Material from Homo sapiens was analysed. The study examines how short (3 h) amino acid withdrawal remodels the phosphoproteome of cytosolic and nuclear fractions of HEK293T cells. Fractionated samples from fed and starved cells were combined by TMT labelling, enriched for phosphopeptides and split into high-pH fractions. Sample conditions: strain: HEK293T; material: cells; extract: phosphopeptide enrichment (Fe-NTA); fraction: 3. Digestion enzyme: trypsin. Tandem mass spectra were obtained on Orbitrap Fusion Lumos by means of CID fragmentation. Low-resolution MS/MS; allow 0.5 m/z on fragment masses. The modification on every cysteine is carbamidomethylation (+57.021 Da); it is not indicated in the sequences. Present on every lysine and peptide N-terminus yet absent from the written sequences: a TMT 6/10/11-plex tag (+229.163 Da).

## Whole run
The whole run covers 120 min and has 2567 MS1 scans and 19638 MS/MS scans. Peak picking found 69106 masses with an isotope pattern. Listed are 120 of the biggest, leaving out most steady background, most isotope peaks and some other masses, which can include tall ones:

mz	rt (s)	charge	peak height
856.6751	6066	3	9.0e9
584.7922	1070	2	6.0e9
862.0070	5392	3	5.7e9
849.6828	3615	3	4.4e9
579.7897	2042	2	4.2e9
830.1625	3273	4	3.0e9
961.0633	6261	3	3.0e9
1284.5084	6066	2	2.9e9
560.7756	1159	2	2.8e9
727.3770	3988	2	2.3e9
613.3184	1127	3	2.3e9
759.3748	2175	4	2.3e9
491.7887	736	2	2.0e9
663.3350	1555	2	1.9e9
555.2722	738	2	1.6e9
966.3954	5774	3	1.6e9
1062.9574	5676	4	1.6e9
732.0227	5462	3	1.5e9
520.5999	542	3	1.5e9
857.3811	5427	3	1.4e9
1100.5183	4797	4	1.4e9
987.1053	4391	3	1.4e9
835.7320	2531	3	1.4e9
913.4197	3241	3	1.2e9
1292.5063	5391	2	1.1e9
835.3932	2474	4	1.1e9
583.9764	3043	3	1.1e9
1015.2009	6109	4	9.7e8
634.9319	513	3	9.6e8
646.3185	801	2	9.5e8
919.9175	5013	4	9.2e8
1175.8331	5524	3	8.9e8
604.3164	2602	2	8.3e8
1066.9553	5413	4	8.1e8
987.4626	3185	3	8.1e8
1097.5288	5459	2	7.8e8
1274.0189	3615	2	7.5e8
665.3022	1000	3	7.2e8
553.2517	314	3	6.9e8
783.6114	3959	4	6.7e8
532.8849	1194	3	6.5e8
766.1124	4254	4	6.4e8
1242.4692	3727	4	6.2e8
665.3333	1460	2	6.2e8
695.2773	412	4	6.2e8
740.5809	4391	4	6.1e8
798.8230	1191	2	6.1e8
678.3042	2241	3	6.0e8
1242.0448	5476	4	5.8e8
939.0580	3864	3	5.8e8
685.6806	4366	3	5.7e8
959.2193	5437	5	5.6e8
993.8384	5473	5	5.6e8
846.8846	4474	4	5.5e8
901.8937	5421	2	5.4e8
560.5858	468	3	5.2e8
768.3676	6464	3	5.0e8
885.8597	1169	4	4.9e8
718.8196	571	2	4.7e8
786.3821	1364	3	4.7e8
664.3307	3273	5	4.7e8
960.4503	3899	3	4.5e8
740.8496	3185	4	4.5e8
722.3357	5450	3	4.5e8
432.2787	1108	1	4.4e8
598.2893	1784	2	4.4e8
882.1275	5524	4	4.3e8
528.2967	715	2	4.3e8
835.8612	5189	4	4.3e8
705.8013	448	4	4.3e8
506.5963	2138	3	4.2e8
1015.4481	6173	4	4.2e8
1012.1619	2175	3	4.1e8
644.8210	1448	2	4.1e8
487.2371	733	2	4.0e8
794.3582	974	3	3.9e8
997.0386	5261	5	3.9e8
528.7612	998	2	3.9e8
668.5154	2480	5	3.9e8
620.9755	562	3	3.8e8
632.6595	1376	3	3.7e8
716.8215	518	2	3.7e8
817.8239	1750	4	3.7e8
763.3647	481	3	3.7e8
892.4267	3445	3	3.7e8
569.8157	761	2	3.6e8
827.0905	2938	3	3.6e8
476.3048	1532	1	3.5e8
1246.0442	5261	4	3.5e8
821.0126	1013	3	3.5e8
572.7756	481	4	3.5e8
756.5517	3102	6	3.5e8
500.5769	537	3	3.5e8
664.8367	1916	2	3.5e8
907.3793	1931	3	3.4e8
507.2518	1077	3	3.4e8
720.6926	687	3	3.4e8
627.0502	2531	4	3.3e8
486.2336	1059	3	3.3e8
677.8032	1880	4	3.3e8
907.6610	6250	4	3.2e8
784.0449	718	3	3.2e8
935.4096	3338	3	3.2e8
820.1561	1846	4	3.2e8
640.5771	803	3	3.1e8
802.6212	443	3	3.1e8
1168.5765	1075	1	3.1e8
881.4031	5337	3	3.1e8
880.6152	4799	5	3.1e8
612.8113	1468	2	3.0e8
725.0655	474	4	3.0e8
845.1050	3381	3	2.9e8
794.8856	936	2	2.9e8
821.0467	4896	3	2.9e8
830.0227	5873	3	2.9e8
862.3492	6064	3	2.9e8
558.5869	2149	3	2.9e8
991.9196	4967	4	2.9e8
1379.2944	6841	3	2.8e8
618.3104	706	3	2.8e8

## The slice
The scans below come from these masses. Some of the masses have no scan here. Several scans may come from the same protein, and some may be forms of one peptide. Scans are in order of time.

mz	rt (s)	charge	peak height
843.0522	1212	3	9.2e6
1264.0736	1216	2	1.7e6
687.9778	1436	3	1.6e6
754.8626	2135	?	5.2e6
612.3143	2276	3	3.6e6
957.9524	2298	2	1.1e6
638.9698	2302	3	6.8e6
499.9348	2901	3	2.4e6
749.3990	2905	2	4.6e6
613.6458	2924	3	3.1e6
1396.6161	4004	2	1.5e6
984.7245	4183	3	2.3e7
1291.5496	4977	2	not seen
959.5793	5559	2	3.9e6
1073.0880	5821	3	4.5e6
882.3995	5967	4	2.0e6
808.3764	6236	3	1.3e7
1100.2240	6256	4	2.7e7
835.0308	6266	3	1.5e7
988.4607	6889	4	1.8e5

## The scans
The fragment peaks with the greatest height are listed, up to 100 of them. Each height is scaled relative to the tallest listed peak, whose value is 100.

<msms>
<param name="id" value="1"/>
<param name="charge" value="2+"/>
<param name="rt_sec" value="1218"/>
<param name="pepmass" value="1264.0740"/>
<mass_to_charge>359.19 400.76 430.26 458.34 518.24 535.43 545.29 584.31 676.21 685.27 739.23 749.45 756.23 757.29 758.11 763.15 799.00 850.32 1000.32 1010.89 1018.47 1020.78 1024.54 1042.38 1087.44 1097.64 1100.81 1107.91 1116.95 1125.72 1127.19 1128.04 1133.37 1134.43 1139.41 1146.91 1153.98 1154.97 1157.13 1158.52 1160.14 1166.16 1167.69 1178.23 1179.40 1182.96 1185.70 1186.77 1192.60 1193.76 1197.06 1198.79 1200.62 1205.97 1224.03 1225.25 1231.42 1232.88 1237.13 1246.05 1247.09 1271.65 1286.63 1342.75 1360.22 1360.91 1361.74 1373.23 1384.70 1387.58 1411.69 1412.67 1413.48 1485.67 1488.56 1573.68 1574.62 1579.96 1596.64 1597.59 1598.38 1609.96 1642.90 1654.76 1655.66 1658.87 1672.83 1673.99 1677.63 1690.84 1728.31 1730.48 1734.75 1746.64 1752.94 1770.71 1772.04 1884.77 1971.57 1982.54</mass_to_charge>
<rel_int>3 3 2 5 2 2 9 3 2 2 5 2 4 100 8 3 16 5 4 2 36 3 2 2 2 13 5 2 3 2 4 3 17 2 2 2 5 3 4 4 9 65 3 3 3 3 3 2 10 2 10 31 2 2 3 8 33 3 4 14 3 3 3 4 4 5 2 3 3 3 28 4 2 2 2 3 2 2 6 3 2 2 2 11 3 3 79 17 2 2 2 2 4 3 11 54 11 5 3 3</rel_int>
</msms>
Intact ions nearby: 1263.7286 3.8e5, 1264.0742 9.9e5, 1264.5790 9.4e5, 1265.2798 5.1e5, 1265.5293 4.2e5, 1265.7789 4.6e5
Sequences that fit:
1) EVSPDPSTTGAAS[Phospho]PASSSAGGSAAR: 0.99
Annotation: 359.19 b1, 430.26 a2, 458.34 b2, 518.24 y6, 545.29 b3, 676.21 y8, 757.29 b5, 758.11 b5 isotope, 850.32 y10, 1018.47 y12, 1024.54 b8-H2O, 1087.44 y13-H3PO4, 1158.52 y14-H3PO4, 1200.62 b10, 1271.65 b11, 1286.63 y16-H3PO4, 1342.75 b12, 1384.70 y16, 1387.58 y17-H3PO4, 1411.69 b13-H3PO4, 1412.67 b13-H3PO4 isotope, 1485.67 y17, 1672.83 y20-H3PO4, 1673.99 y20-H3PO4 isotope, 1677.63 b15, 1770.71 y20, 1884.77 y22-H3PO4

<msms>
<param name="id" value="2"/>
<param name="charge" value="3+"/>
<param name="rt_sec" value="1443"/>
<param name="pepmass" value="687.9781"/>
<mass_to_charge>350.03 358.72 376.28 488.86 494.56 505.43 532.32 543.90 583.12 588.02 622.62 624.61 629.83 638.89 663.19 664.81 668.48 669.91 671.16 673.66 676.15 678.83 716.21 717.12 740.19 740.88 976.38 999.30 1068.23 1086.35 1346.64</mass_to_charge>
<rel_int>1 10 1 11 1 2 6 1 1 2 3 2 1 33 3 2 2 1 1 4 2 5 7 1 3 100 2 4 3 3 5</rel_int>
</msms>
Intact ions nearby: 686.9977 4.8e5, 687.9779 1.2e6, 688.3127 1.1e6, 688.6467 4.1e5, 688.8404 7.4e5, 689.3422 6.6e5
Sequences that fit:
1) SES[Phospho]PCESPYPNEK: 0.75
2) S[Phospho]ESPCESPYPNEK: 0.10
Annotation (best match): 358.72 y4++, 488.86 y6++, 532.32 y7++, 976.38 y6, 999.30 b6, 1068.23 b7-H2O, 1086.35 b7, 1346.64 b9

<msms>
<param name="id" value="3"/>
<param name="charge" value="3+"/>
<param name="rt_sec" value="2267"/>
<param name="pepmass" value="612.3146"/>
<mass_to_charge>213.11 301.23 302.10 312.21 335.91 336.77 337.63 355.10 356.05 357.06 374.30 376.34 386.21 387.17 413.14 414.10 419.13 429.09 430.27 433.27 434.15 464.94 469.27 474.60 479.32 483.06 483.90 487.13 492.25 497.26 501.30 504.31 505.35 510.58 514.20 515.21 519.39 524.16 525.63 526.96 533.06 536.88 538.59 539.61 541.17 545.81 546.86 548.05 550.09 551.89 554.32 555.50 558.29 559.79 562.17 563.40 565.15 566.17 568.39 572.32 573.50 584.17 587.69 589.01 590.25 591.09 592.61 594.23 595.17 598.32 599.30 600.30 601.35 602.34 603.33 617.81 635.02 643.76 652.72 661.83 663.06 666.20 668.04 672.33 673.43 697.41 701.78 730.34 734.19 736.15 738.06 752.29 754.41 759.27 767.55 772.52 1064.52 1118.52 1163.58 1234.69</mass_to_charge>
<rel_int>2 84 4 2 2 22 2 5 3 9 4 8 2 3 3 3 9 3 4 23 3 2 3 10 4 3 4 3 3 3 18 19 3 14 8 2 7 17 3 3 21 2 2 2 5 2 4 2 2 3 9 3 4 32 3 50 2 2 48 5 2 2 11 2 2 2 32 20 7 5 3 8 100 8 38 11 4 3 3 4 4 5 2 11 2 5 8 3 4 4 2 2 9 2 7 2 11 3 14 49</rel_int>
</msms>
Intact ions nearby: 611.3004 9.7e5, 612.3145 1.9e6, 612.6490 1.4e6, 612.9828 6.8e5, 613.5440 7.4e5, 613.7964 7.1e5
Sequences that fit:
1) AEAPSS[Phospho]PDVAPAGK: 0.90
2) AEAPS[Phospho]SPDVAPAGK: 0.10
Annotation (best match): 301.23 b1, 336.77 y5++, 376.34 y1, 430.27 b2, 433.27 y2, 434.15 y2 isotope, 492.25 y8++, 501.30 b3, 504.31 y3, 505.35 y3 isotope, 533.06 b8++ or b9-H3PO4++, 598.32 b4, 601.35 y4, 602.34 y4 isotope, 617.81 b10++ or b11-H3PO4++, 672.33 y5, 673.43 y5 isotope, 754.41 b6-H3PO4 or y6-NH3, 1064.52 b8, 1163.58 b9, 1234.69 b10

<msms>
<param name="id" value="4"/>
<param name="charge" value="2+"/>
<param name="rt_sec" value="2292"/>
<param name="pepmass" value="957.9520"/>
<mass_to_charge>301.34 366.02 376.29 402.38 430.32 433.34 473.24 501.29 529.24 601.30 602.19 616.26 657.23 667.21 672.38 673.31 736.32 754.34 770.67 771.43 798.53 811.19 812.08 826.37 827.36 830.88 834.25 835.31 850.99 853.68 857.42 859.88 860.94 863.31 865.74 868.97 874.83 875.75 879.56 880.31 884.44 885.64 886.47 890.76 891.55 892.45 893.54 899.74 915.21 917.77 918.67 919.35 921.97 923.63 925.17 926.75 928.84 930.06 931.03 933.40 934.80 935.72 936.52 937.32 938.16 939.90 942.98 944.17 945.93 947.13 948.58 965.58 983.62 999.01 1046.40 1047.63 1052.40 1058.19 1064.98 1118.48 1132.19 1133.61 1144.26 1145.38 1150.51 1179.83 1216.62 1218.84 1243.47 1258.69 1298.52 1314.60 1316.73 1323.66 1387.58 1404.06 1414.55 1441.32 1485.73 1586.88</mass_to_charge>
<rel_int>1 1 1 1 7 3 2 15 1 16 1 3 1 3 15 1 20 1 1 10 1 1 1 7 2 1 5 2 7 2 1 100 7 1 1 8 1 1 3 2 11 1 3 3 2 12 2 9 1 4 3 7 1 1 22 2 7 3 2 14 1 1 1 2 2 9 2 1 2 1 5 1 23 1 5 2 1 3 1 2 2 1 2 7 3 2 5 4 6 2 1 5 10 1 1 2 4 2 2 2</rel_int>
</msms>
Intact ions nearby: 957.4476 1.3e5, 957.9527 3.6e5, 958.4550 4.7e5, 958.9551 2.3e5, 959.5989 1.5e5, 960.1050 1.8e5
Relative to scan 3, the neutral mass is about 79.97 Da heavier. Recurring here: scan 3's b2, b3, y2, y4 and y5. Moved by the same mass: that scan's b9 to 1243.47, b10 to 1314.60.
Sequences that fit:
1) AEAPS[Phospho]S[Phospho]PDVAPAGK: 0.99
Annotation: 430.32 b2, 433.34 y2, 501.29 b3, 601.30 y4, 602.19 y4 isotope, 667.21 b5-H3PO4, 672.38 y5, 673.31 y5 isotope, 771.43 y6, 834.25 b6-H3PO4, 835.31 b6-H3PO4 isotope, 886.47 y7, 983.62 y8, 1046.40 b8-H3PO4, 1145.38 b9-H3PO4, 1150.51 y9, 1216.62 b10-H3PO4, 1243.47 b9, 1314.60 b10, 1316.73 y11-H3PO4, 1414.55 y11

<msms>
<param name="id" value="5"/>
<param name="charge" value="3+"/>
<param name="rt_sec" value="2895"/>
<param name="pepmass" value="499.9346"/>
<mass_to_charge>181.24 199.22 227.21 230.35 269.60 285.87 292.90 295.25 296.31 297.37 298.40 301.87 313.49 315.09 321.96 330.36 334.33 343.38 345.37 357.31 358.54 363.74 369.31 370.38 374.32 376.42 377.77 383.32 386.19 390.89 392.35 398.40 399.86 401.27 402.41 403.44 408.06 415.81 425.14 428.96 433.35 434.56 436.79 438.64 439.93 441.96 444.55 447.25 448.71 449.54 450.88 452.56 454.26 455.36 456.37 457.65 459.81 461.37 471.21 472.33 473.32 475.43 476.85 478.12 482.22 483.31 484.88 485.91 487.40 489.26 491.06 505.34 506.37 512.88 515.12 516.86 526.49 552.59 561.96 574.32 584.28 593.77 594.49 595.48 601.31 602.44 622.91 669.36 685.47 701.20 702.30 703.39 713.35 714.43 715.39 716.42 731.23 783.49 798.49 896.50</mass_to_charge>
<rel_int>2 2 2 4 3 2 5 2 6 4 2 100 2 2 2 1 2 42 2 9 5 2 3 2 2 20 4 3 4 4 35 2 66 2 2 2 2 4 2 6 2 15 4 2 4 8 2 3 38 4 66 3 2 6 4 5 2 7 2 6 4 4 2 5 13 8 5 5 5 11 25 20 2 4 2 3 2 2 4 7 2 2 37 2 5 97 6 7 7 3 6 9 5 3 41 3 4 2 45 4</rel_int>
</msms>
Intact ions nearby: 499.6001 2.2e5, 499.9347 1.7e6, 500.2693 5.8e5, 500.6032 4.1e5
Sequences that fit:
1) DSGIIT[Phospho]PEK: 0.99
Annotation: 301.87 b4++, 343.38 y4-H3PO4++, 376.42 y1, 392.35 y4++, 399.86 b6-H3PO4++ or y5-H3PO4++, 448.71 b6++ or y5++, 484.88 y7-H3PO4++, 487.40 y2-H2O, 489.26 b3, 505.34 y2, 506.37 y2 isotope, 602.44 y3, 685.47 y4-H3PO4, 715.39 b5, 716.42 b5 isotope, 798.49 b6-H3PO4 or y5-H3PO4

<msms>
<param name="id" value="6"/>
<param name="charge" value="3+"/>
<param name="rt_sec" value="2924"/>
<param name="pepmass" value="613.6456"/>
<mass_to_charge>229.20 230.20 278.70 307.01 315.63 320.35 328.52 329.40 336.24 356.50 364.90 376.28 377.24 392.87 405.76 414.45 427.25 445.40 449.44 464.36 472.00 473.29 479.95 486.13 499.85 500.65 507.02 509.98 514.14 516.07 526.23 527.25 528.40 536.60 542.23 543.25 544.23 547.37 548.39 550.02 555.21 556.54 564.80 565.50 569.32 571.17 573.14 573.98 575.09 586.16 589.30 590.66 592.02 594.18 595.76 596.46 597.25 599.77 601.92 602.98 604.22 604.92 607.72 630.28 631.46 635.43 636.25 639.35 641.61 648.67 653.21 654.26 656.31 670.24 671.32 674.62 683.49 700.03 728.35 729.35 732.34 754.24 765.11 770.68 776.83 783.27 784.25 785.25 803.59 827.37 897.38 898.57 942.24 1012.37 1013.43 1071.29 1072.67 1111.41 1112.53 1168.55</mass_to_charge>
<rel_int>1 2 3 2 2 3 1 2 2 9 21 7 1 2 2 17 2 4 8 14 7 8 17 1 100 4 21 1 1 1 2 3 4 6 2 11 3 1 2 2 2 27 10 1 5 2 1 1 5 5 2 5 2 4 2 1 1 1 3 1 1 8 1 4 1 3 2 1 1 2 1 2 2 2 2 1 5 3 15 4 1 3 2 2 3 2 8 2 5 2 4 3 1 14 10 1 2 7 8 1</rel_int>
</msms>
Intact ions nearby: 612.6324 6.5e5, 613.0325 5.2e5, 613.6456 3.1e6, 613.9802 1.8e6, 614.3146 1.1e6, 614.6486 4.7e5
Sequences that fit:
1) PAEEQLDVGQS[Phospho]K: 0.99
Annotation: 315.63 y4-H3PO4++, 364.90 y4++, 376.28 y1, 377.24 y1 isotope, 414.45 y5++, 507.02 b7++, 527.25 b3, 528.40 y7++, 543.25 y2, 544.23 y2 isotope, 556.54 b8++, 630.28 y4-H3PO4, 631.46 y4-H3PO4 isotope, 683.49 b11-H3PO4++, 728.35 y4, 784.25 b5, 785.25 b5 isotope, 897.38 b6, 1012.37 b7, 1013.43 b7 isotope, 1111.41 b8

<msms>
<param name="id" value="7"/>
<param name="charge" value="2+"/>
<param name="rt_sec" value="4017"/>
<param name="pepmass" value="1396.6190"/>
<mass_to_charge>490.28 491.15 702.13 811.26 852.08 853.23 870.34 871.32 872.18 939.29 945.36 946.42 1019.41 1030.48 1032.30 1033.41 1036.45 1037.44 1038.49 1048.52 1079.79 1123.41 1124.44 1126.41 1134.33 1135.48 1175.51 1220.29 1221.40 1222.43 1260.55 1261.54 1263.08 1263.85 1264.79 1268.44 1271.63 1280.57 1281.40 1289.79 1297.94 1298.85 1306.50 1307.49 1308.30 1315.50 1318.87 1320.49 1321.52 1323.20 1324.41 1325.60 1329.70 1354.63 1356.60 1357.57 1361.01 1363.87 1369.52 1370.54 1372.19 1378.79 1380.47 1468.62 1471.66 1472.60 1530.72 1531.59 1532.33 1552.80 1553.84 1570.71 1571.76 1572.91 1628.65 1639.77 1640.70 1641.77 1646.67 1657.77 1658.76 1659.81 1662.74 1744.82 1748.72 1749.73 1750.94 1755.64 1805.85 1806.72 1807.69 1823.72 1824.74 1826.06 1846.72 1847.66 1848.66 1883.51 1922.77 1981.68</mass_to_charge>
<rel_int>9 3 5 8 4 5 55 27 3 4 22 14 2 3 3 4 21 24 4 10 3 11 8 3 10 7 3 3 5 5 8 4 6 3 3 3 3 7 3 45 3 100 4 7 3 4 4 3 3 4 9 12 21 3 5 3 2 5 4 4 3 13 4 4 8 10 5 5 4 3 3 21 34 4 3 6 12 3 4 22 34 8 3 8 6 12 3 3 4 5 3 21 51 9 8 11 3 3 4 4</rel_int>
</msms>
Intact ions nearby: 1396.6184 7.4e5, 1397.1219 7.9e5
Sequences that fit:
1) DASAQQDSYEFVSPS[Phospho]PPADVSER via the M+1 peak: 0.90
Annotation: 490.28 y4, 491.15 y4 isotope, 853.23 y8-NH3, 870.34 y8, 871.32 y8 isotope, 939.29 y9-H3PO4, 945.36 b7, 946.42 b7 isotope, 1019.41 y9-H2O, 1032.30 b8, 1036.45 y10-H3PO4, 1037.44 y9, 1038.49 y9 isotope, 1123.41 y11-H3PO4, 1124.44 y11-H3PO4 isotope, 1134.33 y10, 1135.48 y10 isotope, 1221.40 y11, 1222.43 y12-H3PO4, 1306.50 b10-H2O, 1307.49 b10-NH3, 1308.30 b10-NH3 isotope, 1320.49 y12, 1324.41 b10, 1369.52 y13-H3PO4, 1370.54 y13-H3PO4 isotope, 1471.66 b11, 1570.71 b12, 1639.77 b13-H2O, 1640.70 b13-NH3, 1641.77 b13-NH3 isotope, 1657.77 b13, 1748.72 y16-H3PO4, 1823.72 b15-H3PO4, 1846.72 y16

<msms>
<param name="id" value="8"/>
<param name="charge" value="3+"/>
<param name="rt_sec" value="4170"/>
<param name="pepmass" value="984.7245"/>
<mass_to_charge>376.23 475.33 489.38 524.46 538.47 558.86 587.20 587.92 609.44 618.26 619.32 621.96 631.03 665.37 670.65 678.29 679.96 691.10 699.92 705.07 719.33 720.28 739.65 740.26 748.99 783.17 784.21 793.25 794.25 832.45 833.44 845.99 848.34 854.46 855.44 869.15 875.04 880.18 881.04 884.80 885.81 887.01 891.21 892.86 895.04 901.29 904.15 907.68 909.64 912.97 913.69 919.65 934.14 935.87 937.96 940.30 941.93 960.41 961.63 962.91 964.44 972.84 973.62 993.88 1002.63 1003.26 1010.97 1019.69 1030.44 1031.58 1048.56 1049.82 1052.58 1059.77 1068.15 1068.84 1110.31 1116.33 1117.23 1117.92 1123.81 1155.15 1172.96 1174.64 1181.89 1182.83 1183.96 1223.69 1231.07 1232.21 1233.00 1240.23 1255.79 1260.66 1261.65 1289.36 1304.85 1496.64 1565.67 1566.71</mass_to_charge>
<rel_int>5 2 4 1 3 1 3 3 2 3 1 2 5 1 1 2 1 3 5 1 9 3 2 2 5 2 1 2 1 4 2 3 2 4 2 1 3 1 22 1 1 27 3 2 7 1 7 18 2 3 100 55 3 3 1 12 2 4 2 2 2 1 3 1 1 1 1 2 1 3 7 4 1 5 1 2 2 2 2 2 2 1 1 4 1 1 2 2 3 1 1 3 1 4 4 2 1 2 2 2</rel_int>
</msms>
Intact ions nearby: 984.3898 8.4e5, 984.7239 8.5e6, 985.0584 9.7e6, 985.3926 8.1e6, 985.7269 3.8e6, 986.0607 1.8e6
Sequences that fit:
1) DTYS[Phospho]DRS[Phospho]GSS[Phospho]S[Phospho]PDSEITELK: 0.45
2) DTYS[Phospho]DRS[Phospho]GS[Phospho]SS[Phospho]PDSEITELK: 0.20
3) DTYS[Phospho]DRSGS[Phospho]S[Phospho]S[Phospho]PDSEITELK: 0.10
4) DT[Phospho]YSDRS[Phospho]GSS[Phospho]S[Phospho]PDSEITELK: 0.05
5) something else: 0.20
Annotation (best match): 376.23 y1, 489.38 y2, 587.20 b8-H3PO4++, 618.26 y3, 619.32 y3 isotope, 719.33 y4, 720.28 y4 isotope, 748.99 y11-H3PO4++, 793.25 b5-H3PO4, 794.25 b5-H3PO4 isotope, 832.45 y5, 833.44 y5 isotope, 887.01 b12-NH3++, 891.21 b5, 1048.56 y7, 1068.84 b16-H3PO4++, 1260.66 y9, 1261.65 y9 isotope, 1496.64 y11-H3PO4

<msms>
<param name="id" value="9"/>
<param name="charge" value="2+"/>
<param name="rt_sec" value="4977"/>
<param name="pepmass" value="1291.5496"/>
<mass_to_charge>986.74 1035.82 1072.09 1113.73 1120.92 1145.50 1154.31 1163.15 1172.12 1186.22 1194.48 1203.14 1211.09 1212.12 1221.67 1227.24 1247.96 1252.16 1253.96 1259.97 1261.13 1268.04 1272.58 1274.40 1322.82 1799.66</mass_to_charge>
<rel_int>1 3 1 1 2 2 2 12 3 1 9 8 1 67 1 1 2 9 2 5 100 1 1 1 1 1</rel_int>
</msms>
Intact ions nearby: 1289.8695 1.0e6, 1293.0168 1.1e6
Sequences that fit: none found

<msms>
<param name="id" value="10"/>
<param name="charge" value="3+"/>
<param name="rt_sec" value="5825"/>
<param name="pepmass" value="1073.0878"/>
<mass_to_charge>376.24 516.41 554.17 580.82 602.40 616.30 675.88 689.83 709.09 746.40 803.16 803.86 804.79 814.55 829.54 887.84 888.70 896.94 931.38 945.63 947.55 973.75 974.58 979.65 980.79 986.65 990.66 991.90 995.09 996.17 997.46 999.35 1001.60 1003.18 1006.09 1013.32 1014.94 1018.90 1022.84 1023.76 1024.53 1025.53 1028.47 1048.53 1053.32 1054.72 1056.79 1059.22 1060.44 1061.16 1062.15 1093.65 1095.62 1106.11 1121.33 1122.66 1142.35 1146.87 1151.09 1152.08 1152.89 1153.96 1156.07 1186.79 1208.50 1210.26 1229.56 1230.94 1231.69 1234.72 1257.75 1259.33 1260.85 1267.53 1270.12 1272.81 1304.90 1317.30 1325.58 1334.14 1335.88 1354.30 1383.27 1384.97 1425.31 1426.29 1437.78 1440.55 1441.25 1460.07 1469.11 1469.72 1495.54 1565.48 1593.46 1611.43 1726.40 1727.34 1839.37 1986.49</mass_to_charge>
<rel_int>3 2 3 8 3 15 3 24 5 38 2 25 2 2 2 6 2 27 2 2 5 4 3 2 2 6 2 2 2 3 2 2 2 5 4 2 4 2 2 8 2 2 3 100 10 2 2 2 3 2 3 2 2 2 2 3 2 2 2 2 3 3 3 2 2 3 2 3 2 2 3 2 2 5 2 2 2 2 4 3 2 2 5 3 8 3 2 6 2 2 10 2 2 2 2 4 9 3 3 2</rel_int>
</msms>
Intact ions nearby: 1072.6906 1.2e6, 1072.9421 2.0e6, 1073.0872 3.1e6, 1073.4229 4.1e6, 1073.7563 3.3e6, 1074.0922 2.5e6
Sequences that fit:
1) AKDEEEAFLDWS[Phospho]DDDDDDDDGFD: 0.99
Annotation: 516.41 b5++, 580.82 b6++, 616.30 b7++, 689.83 b8++, 746.40 b9++, 803.86 b10++, 896.94 b11++, 931.38 b12-H3PO4++, 1095.62 b14++, 1152.89 b15++, 1231.69 b7, 1325.58 b18++, 1334.14 b19-H3PO4++, 1383.27 b19++, 1425.31 y12, 1426.29 y12 isotope, 1440.55 b20++, 1469.11 b21++, 1611.43 y13, 1726.40 y14, 1727.34 y14 isotope, 1839.37 y15, 1986.49 y16

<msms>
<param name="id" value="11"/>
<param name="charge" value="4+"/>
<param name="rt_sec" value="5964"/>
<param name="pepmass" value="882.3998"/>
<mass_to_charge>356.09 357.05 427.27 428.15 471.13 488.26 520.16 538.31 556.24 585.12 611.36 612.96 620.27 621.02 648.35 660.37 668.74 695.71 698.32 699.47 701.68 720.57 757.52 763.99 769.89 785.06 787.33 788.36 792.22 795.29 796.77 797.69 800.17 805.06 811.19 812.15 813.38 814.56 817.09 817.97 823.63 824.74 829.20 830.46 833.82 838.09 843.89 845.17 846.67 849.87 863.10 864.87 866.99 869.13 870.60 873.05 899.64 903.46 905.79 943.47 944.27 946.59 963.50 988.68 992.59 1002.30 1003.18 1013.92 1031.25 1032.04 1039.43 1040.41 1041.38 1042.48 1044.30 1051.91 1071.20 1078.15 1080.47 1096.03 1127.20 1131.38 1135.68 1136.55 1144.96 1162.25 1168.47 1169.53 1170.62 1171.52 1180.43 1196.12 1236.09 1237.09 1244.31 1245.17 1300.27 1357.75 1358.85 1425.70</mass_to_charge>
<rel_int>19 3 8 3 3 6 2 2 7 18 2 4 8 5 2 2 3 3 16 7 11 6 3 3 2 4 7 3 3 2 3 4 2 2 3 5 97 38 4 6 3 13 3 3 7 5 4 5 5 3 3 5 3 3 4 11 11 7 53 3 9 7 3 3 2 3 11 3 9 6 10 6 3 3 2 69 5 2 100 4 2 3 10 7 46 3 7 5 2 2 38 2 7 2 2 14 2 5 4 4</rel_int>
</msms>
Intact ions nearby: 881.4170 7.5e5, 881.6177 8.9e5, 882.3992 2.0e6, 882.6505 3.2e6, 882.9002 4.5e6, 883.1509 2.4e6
Sequences that fit:
1) EEPLDPEEAEGPLSLVTTANHS[Phospho]PDFDHDR: 0.95
Annotation: 488.26 b2, 585.12 b3, 620.27 b9++, 698.32 b4, 699.47 b4 isotope, 701.68 y18+++, 813.38 b5, 814.56 b5 isotope, 873.05 y23+++ or y24-H3PO4+++, 899.64 y24-H2O+++ or y24-NH3+++, 905.79 y24+++, 1003.18 y17++, 1031.25 y19-H3PO4++, 1039.43 b7, 1040.41 b7 isotope, 1051.91 y18++, 1080.47 y19++, 1135.68 y20-H2O++, 1144.96 y20++, 1168.47 b8, 1169.53 b8 isotope, 1180.43 y21++

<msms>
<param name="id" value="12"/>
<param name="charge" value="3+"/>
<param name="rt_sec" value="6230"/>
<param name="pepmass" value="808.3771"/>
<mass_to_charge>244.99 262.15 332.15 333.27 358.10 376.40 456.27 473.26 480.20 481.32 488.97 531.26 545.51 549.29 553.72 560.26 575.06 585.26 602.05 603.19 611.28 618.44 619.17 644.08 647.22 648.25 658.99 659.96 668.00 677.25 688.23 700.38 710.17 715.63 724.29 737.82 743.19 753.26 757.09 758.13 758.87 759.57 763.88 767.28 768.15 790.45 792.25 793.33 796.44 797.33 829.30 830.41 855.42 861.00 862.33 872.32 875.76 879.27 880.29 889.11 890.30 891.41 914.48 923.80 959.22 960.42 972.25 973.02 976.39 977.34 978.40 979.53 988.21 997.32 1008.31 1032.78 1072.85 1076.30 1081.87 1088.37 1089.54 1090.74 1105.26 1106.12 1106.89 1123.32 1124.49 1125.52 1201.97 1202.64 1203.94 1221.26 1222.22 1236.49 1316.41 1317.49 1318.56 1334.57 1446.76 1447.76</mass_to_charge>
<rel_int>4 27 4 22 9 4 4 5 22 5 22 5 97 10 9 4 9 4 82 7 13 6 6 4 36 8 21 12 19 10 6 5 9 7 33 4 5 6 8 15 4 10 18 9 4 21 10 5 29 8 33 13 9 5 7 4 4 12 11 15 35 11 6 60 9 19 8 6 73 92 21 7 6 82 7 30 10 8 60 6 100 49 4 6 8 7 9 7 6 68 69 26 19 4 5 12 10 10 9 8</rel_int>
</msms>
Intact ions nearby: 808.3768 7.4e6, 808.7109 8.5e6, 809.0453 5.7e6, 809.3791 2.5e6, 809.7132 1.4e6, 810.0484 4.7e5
Sequences that fit:
1) LIEDEFIIDESDQS[Phospho]FASR: 0.99
Annotation: 262.15 y2, 333.27 y3, 456.27 b2, 480.20 y4, 481.32 y4 isotope, 549.29 y5-H3PO4, 553.72 y9++, 585.26 b3, 602.05 b8++ or y10-H2O++, 611.28 y10++, 647.22 y5, 648.25 y5 isotope, 668.00 y11++, 677.25 y6-H3PO4, 700.38 b4, 724.29 y12++ or b10++, 767.28 b11++, 792.25 y7-H3PO4, 793.33 y7-H3PO4 isotope, 829.30 b5, 830.41 b5 isotope, 862.33 y14++, 872.32 y7-H2O, 879.27 y8-H3PO4, 889.11 b13++, 890.30 y7, 891.41 y7 isotope, 923.80 b14-H3PO4++, 976.39 b6, 977.34 y8, 978.40 y8 isotope, 997.32 b15-H3PO4++, 1008.31 y9-H3PO4, 1032.78 b16-H3PO4++, 1081.87 b16++, 1088.37 y9-H2O, 1089.54 b7, 1202.64 b8, 1221.26 y10, 1222.22 y10 isotope, 1236.49 y11-H3PO4, 1334.57 y11, 1446.76 b10, 1447.76 b10 isotope

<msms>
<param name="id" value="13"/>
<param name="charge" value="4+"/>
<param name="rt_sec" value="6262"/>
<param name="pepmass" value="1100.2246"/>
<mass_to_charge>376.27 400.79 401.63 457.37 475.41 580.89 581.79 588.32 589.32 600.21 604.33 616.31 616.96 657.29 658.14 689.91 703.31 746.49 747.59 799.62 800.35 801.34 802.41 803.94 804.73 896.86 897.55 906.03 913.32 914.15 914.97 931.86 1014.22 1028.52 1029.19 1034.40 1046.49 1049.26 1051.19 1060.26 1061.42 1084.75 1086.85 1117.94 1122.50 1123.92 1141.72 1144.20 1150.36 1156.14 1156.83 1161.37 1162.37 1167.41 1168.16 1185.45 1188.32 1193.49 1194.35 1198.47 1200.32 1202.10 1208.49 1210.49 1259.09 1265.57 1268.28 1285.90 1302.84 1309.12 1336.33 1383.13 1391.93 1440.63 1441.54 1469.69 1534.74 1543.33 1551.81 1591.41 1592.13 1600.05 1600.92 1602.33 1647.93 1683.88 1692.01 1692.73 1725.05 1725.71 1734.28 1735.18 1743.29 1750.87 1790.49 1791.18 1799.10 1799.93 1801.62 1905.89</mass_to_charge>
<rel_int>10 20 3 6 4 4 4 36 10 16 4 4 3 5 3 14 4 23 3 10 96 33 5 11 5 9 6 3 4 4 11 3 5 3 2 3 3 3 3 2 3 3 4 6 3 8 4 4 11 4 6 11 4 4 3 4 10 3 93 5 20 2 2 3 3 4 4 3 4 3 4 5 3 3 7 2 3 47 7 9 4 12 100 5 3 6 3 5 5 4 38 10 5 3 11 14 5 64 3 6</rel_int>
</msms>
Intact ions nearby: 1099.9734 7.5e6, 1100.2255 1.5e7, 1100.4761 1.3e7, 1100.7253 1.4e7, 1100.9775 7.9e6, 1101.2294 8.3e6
Sequences that fit:
1) AKDEEEAFLDWS[Phospho]DDDDDDDDGFDPSTLPDPDK via the M+1 peak: 0.99
Annotation: 376.27 y1, 400.79 y5++, 588.32 y3, 589.32 y3 isotope, 600.21 y9++, 689.91 b8++, 703.31 y4, 746.49 b9++, 800.35 y5, 801.34 y5 isotope, 803.94 b10++, 896.86 b11++, 1046.49 b14-H3PO4++, 1161.37 b16-H3PO4++, 1383.13 b19++, 1440.63 b20++, 1534.74 y25-H3PO4++, 1600.05 b23++ or b24-H3PO4++, 1790.49 b27-H2O++

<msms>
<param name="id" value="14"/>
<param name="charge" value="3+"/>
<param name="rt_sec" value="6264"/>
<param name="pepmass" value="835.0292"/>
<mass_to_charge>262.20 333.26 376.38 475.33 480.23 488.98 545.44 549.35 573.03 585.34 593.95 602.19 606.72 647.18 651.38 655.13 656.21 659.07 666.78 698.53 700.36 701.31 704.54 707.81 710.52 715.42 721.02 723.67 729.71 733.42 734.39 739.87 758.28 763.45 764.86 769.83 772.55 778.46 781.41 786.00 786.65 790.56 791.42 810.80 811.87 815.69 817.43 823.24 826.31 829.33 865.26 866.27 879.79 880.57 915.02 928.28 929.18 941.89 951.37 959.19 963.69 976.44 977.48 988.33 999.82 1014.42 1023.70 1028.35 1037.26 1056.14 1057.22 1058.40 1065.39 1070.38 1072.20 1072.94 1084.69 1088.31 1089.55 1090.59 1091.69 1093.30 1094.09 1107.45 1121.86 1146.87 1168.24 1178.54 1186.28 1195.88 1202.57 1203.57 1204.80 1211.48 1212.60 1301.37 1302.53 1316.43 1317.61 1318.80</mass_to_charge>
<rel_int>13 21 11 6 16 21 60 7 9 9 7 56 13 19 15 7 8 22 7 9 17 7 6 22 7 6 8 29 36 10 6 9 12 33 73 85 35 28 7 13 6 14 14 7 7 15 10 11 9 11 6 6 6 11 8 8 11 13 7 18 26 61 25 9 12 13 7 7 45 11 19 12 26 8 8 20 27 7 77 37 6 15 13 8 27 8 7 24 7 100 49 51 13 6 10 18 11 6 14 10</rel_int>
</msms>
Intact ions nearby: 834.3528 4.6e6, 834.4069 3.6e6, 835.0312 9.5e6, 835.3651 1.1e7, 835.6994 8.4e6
Relative to scan 12, this peptide measures about 79.96 Da heavier. Recurring here: that scan's b4, b6, b7, b8, y2, y3, y4 and y5. Shifted by that mass, divided by the ion's charge: that scan's b13++ to 929.18, y8 to 1057.22, y9++ to 593.95, y10 to 1301.37, y10++ to 651.38.
Sequences that fit:
1) LIEDEFIIDES[Phospho]DQS[Phospho]FASR: 0.98
Annotation: 262.20 y2, 333.26 y3, 480.23 y4, 549.35 y5-H3PO4, 585.34 b3, 593.95 y9++, 647.18 y5, 651.38 y10++, 700.36 b4, 701.31 b4 isotope, 707.81 y11++, 758.28 b11-H3PO4++ or y6-NH3, 879.79 b13-H3PO4++, 929.18 b13++, 963.69 b14-H3PO4++, 976.44 b6, 977.48 b6 isotope, 1037.26 b15-H3PO4++, 1057.22 y8, 1058.40 y8 isotope, 1088.31 y9-H3PO4, 1089.55 b7, 1090.59 b7 isotope, 1186.28 y9, 1202.57 b8, 1301.37 y10, 1302.53 y10 isotope, 1316.43 y11-H3PO4, 1317.61 b9, 1318.80 b9 isotope

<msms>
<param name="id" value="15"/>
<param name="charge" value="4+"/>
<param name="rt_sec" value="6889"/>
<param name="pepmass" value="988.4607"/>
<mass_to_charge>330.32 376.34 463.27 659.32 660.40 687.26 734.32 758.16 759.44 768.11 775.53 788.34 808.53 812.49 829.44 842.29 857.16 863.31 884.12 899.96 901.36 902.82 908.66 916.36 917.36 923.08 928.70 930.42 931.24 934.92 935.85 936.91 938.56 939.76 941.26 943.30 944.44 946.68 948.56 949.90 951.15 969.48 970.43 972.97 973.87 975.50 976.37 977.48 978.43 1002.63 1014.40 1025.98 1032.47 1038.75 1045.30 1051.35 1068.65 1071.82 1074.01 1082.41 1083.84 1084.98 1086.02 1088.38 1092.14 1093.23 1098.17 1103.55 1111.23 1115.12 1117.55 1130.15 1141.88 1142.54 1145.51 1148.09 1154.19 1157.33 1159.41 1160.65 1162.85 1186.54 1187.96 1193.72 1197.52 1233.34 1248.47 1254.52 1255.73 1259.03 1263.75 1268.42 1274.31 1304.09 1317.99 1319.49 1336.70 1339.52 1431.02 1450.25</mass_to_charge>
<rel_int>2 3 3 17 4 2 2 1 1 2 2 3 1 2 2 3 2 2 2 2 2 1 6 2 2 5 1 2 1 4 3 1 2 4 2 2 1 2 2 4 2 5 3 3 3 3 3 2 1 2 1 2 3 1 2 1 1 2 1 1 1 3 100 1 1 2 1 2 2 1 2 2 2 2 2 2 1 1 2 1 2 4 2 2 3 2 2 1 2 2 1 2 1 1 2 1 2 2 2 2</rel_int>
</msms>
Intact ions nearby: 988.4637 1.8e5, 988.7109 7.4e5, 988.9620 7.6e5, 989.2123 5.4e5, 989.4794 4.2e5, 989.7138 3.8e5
Sequences that fit: no peptide assigned

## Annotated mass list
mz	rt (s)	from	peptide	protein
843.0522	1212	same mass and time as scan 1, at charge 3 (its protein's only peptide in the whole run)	EVSPDPSTTGAAS[Phospho]PASSSAGGSAAR	GATA2 (rests on one peptide)
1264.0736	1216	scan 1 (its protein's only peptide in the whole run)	EVSPDPSTTGAAS[Phospho]PASSSAGGSAAR	GATA2 (rests on one peptide)
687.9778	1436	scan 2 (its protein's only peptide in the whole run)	SES[Phospho]PCESPYPNEK (site uncertain)	THOC2 (rests on one peptide)
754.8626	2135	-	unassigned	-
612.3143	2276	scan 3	AEAPSS[Phospho]PDVAPAGK (site uncertain)	PHRF1
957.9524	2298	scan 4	AEAPS[Phospho]S[Phospho]PDVAPAGK	PHRF1
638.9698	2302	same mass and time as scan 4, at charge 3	AEAPS[Phospho]S[Phospho]PDVAPAGK	PHRF1
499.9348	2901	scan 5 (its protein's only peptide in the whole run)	DSGIIT[Phospho]PEK	ZFHX4 (rests on one peptide)
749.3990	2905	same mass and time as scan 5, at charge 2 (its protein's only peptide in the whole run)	DSGIIT[Phospho]PEK	ZFHX4 (rests on one peptide)
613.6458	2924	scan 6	PAEEQLDVGQS[Phospho]K	CENPC
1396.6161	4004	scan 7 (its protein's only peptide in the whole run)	DASAQQDSYEFVSPS[Phospho]PPADVSER via the M+1 peak	BARD1 (rests on one peptide)
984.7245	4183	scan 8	DTYS[Phospho]DRS[Phospho]GSS[Phospho]S[Phospho]PDSEITELK (only a guess)	CTPS1, if the peptide is right
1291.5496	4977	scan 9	unassigned	-
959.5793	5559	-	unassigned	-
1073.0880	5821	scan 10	AKDEEEAFLDWS[Phospho]DDDDDDDDGFD	DDX10
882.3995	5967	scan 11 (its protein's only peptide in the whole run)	EEPLDPEEAEGPLSLVTTANHS[Phospho]PDFDHDR	FOXP1 (rests on one peptide)
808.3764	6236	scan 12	LIEDEFIIDESDQS[Phospho]FASR	CENPC
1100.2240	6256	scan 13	AKDEEEAFLDWS[Phospho]DDDDDDDDGFDPSTLPDPDK via the M+1 peak	DDX10
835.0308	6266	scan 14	LIEDEFIIDES[Phospho]DQS[Phospho]FASR	CENPC
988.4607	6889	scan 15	unassigned	-

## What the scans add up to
- Scans 6, 12 and 14: 2 peptides of Centromere protein C (CENPC, Q03188). These scans cover residues 298-315 and 429-440 of its 943 residues.
- Scans 10 and 13: 2 peptides of Probable ATP-dependent RNA helicase DDX10 (DDX10, Q13206). These scans cover residues 769-800 of its 875 residues.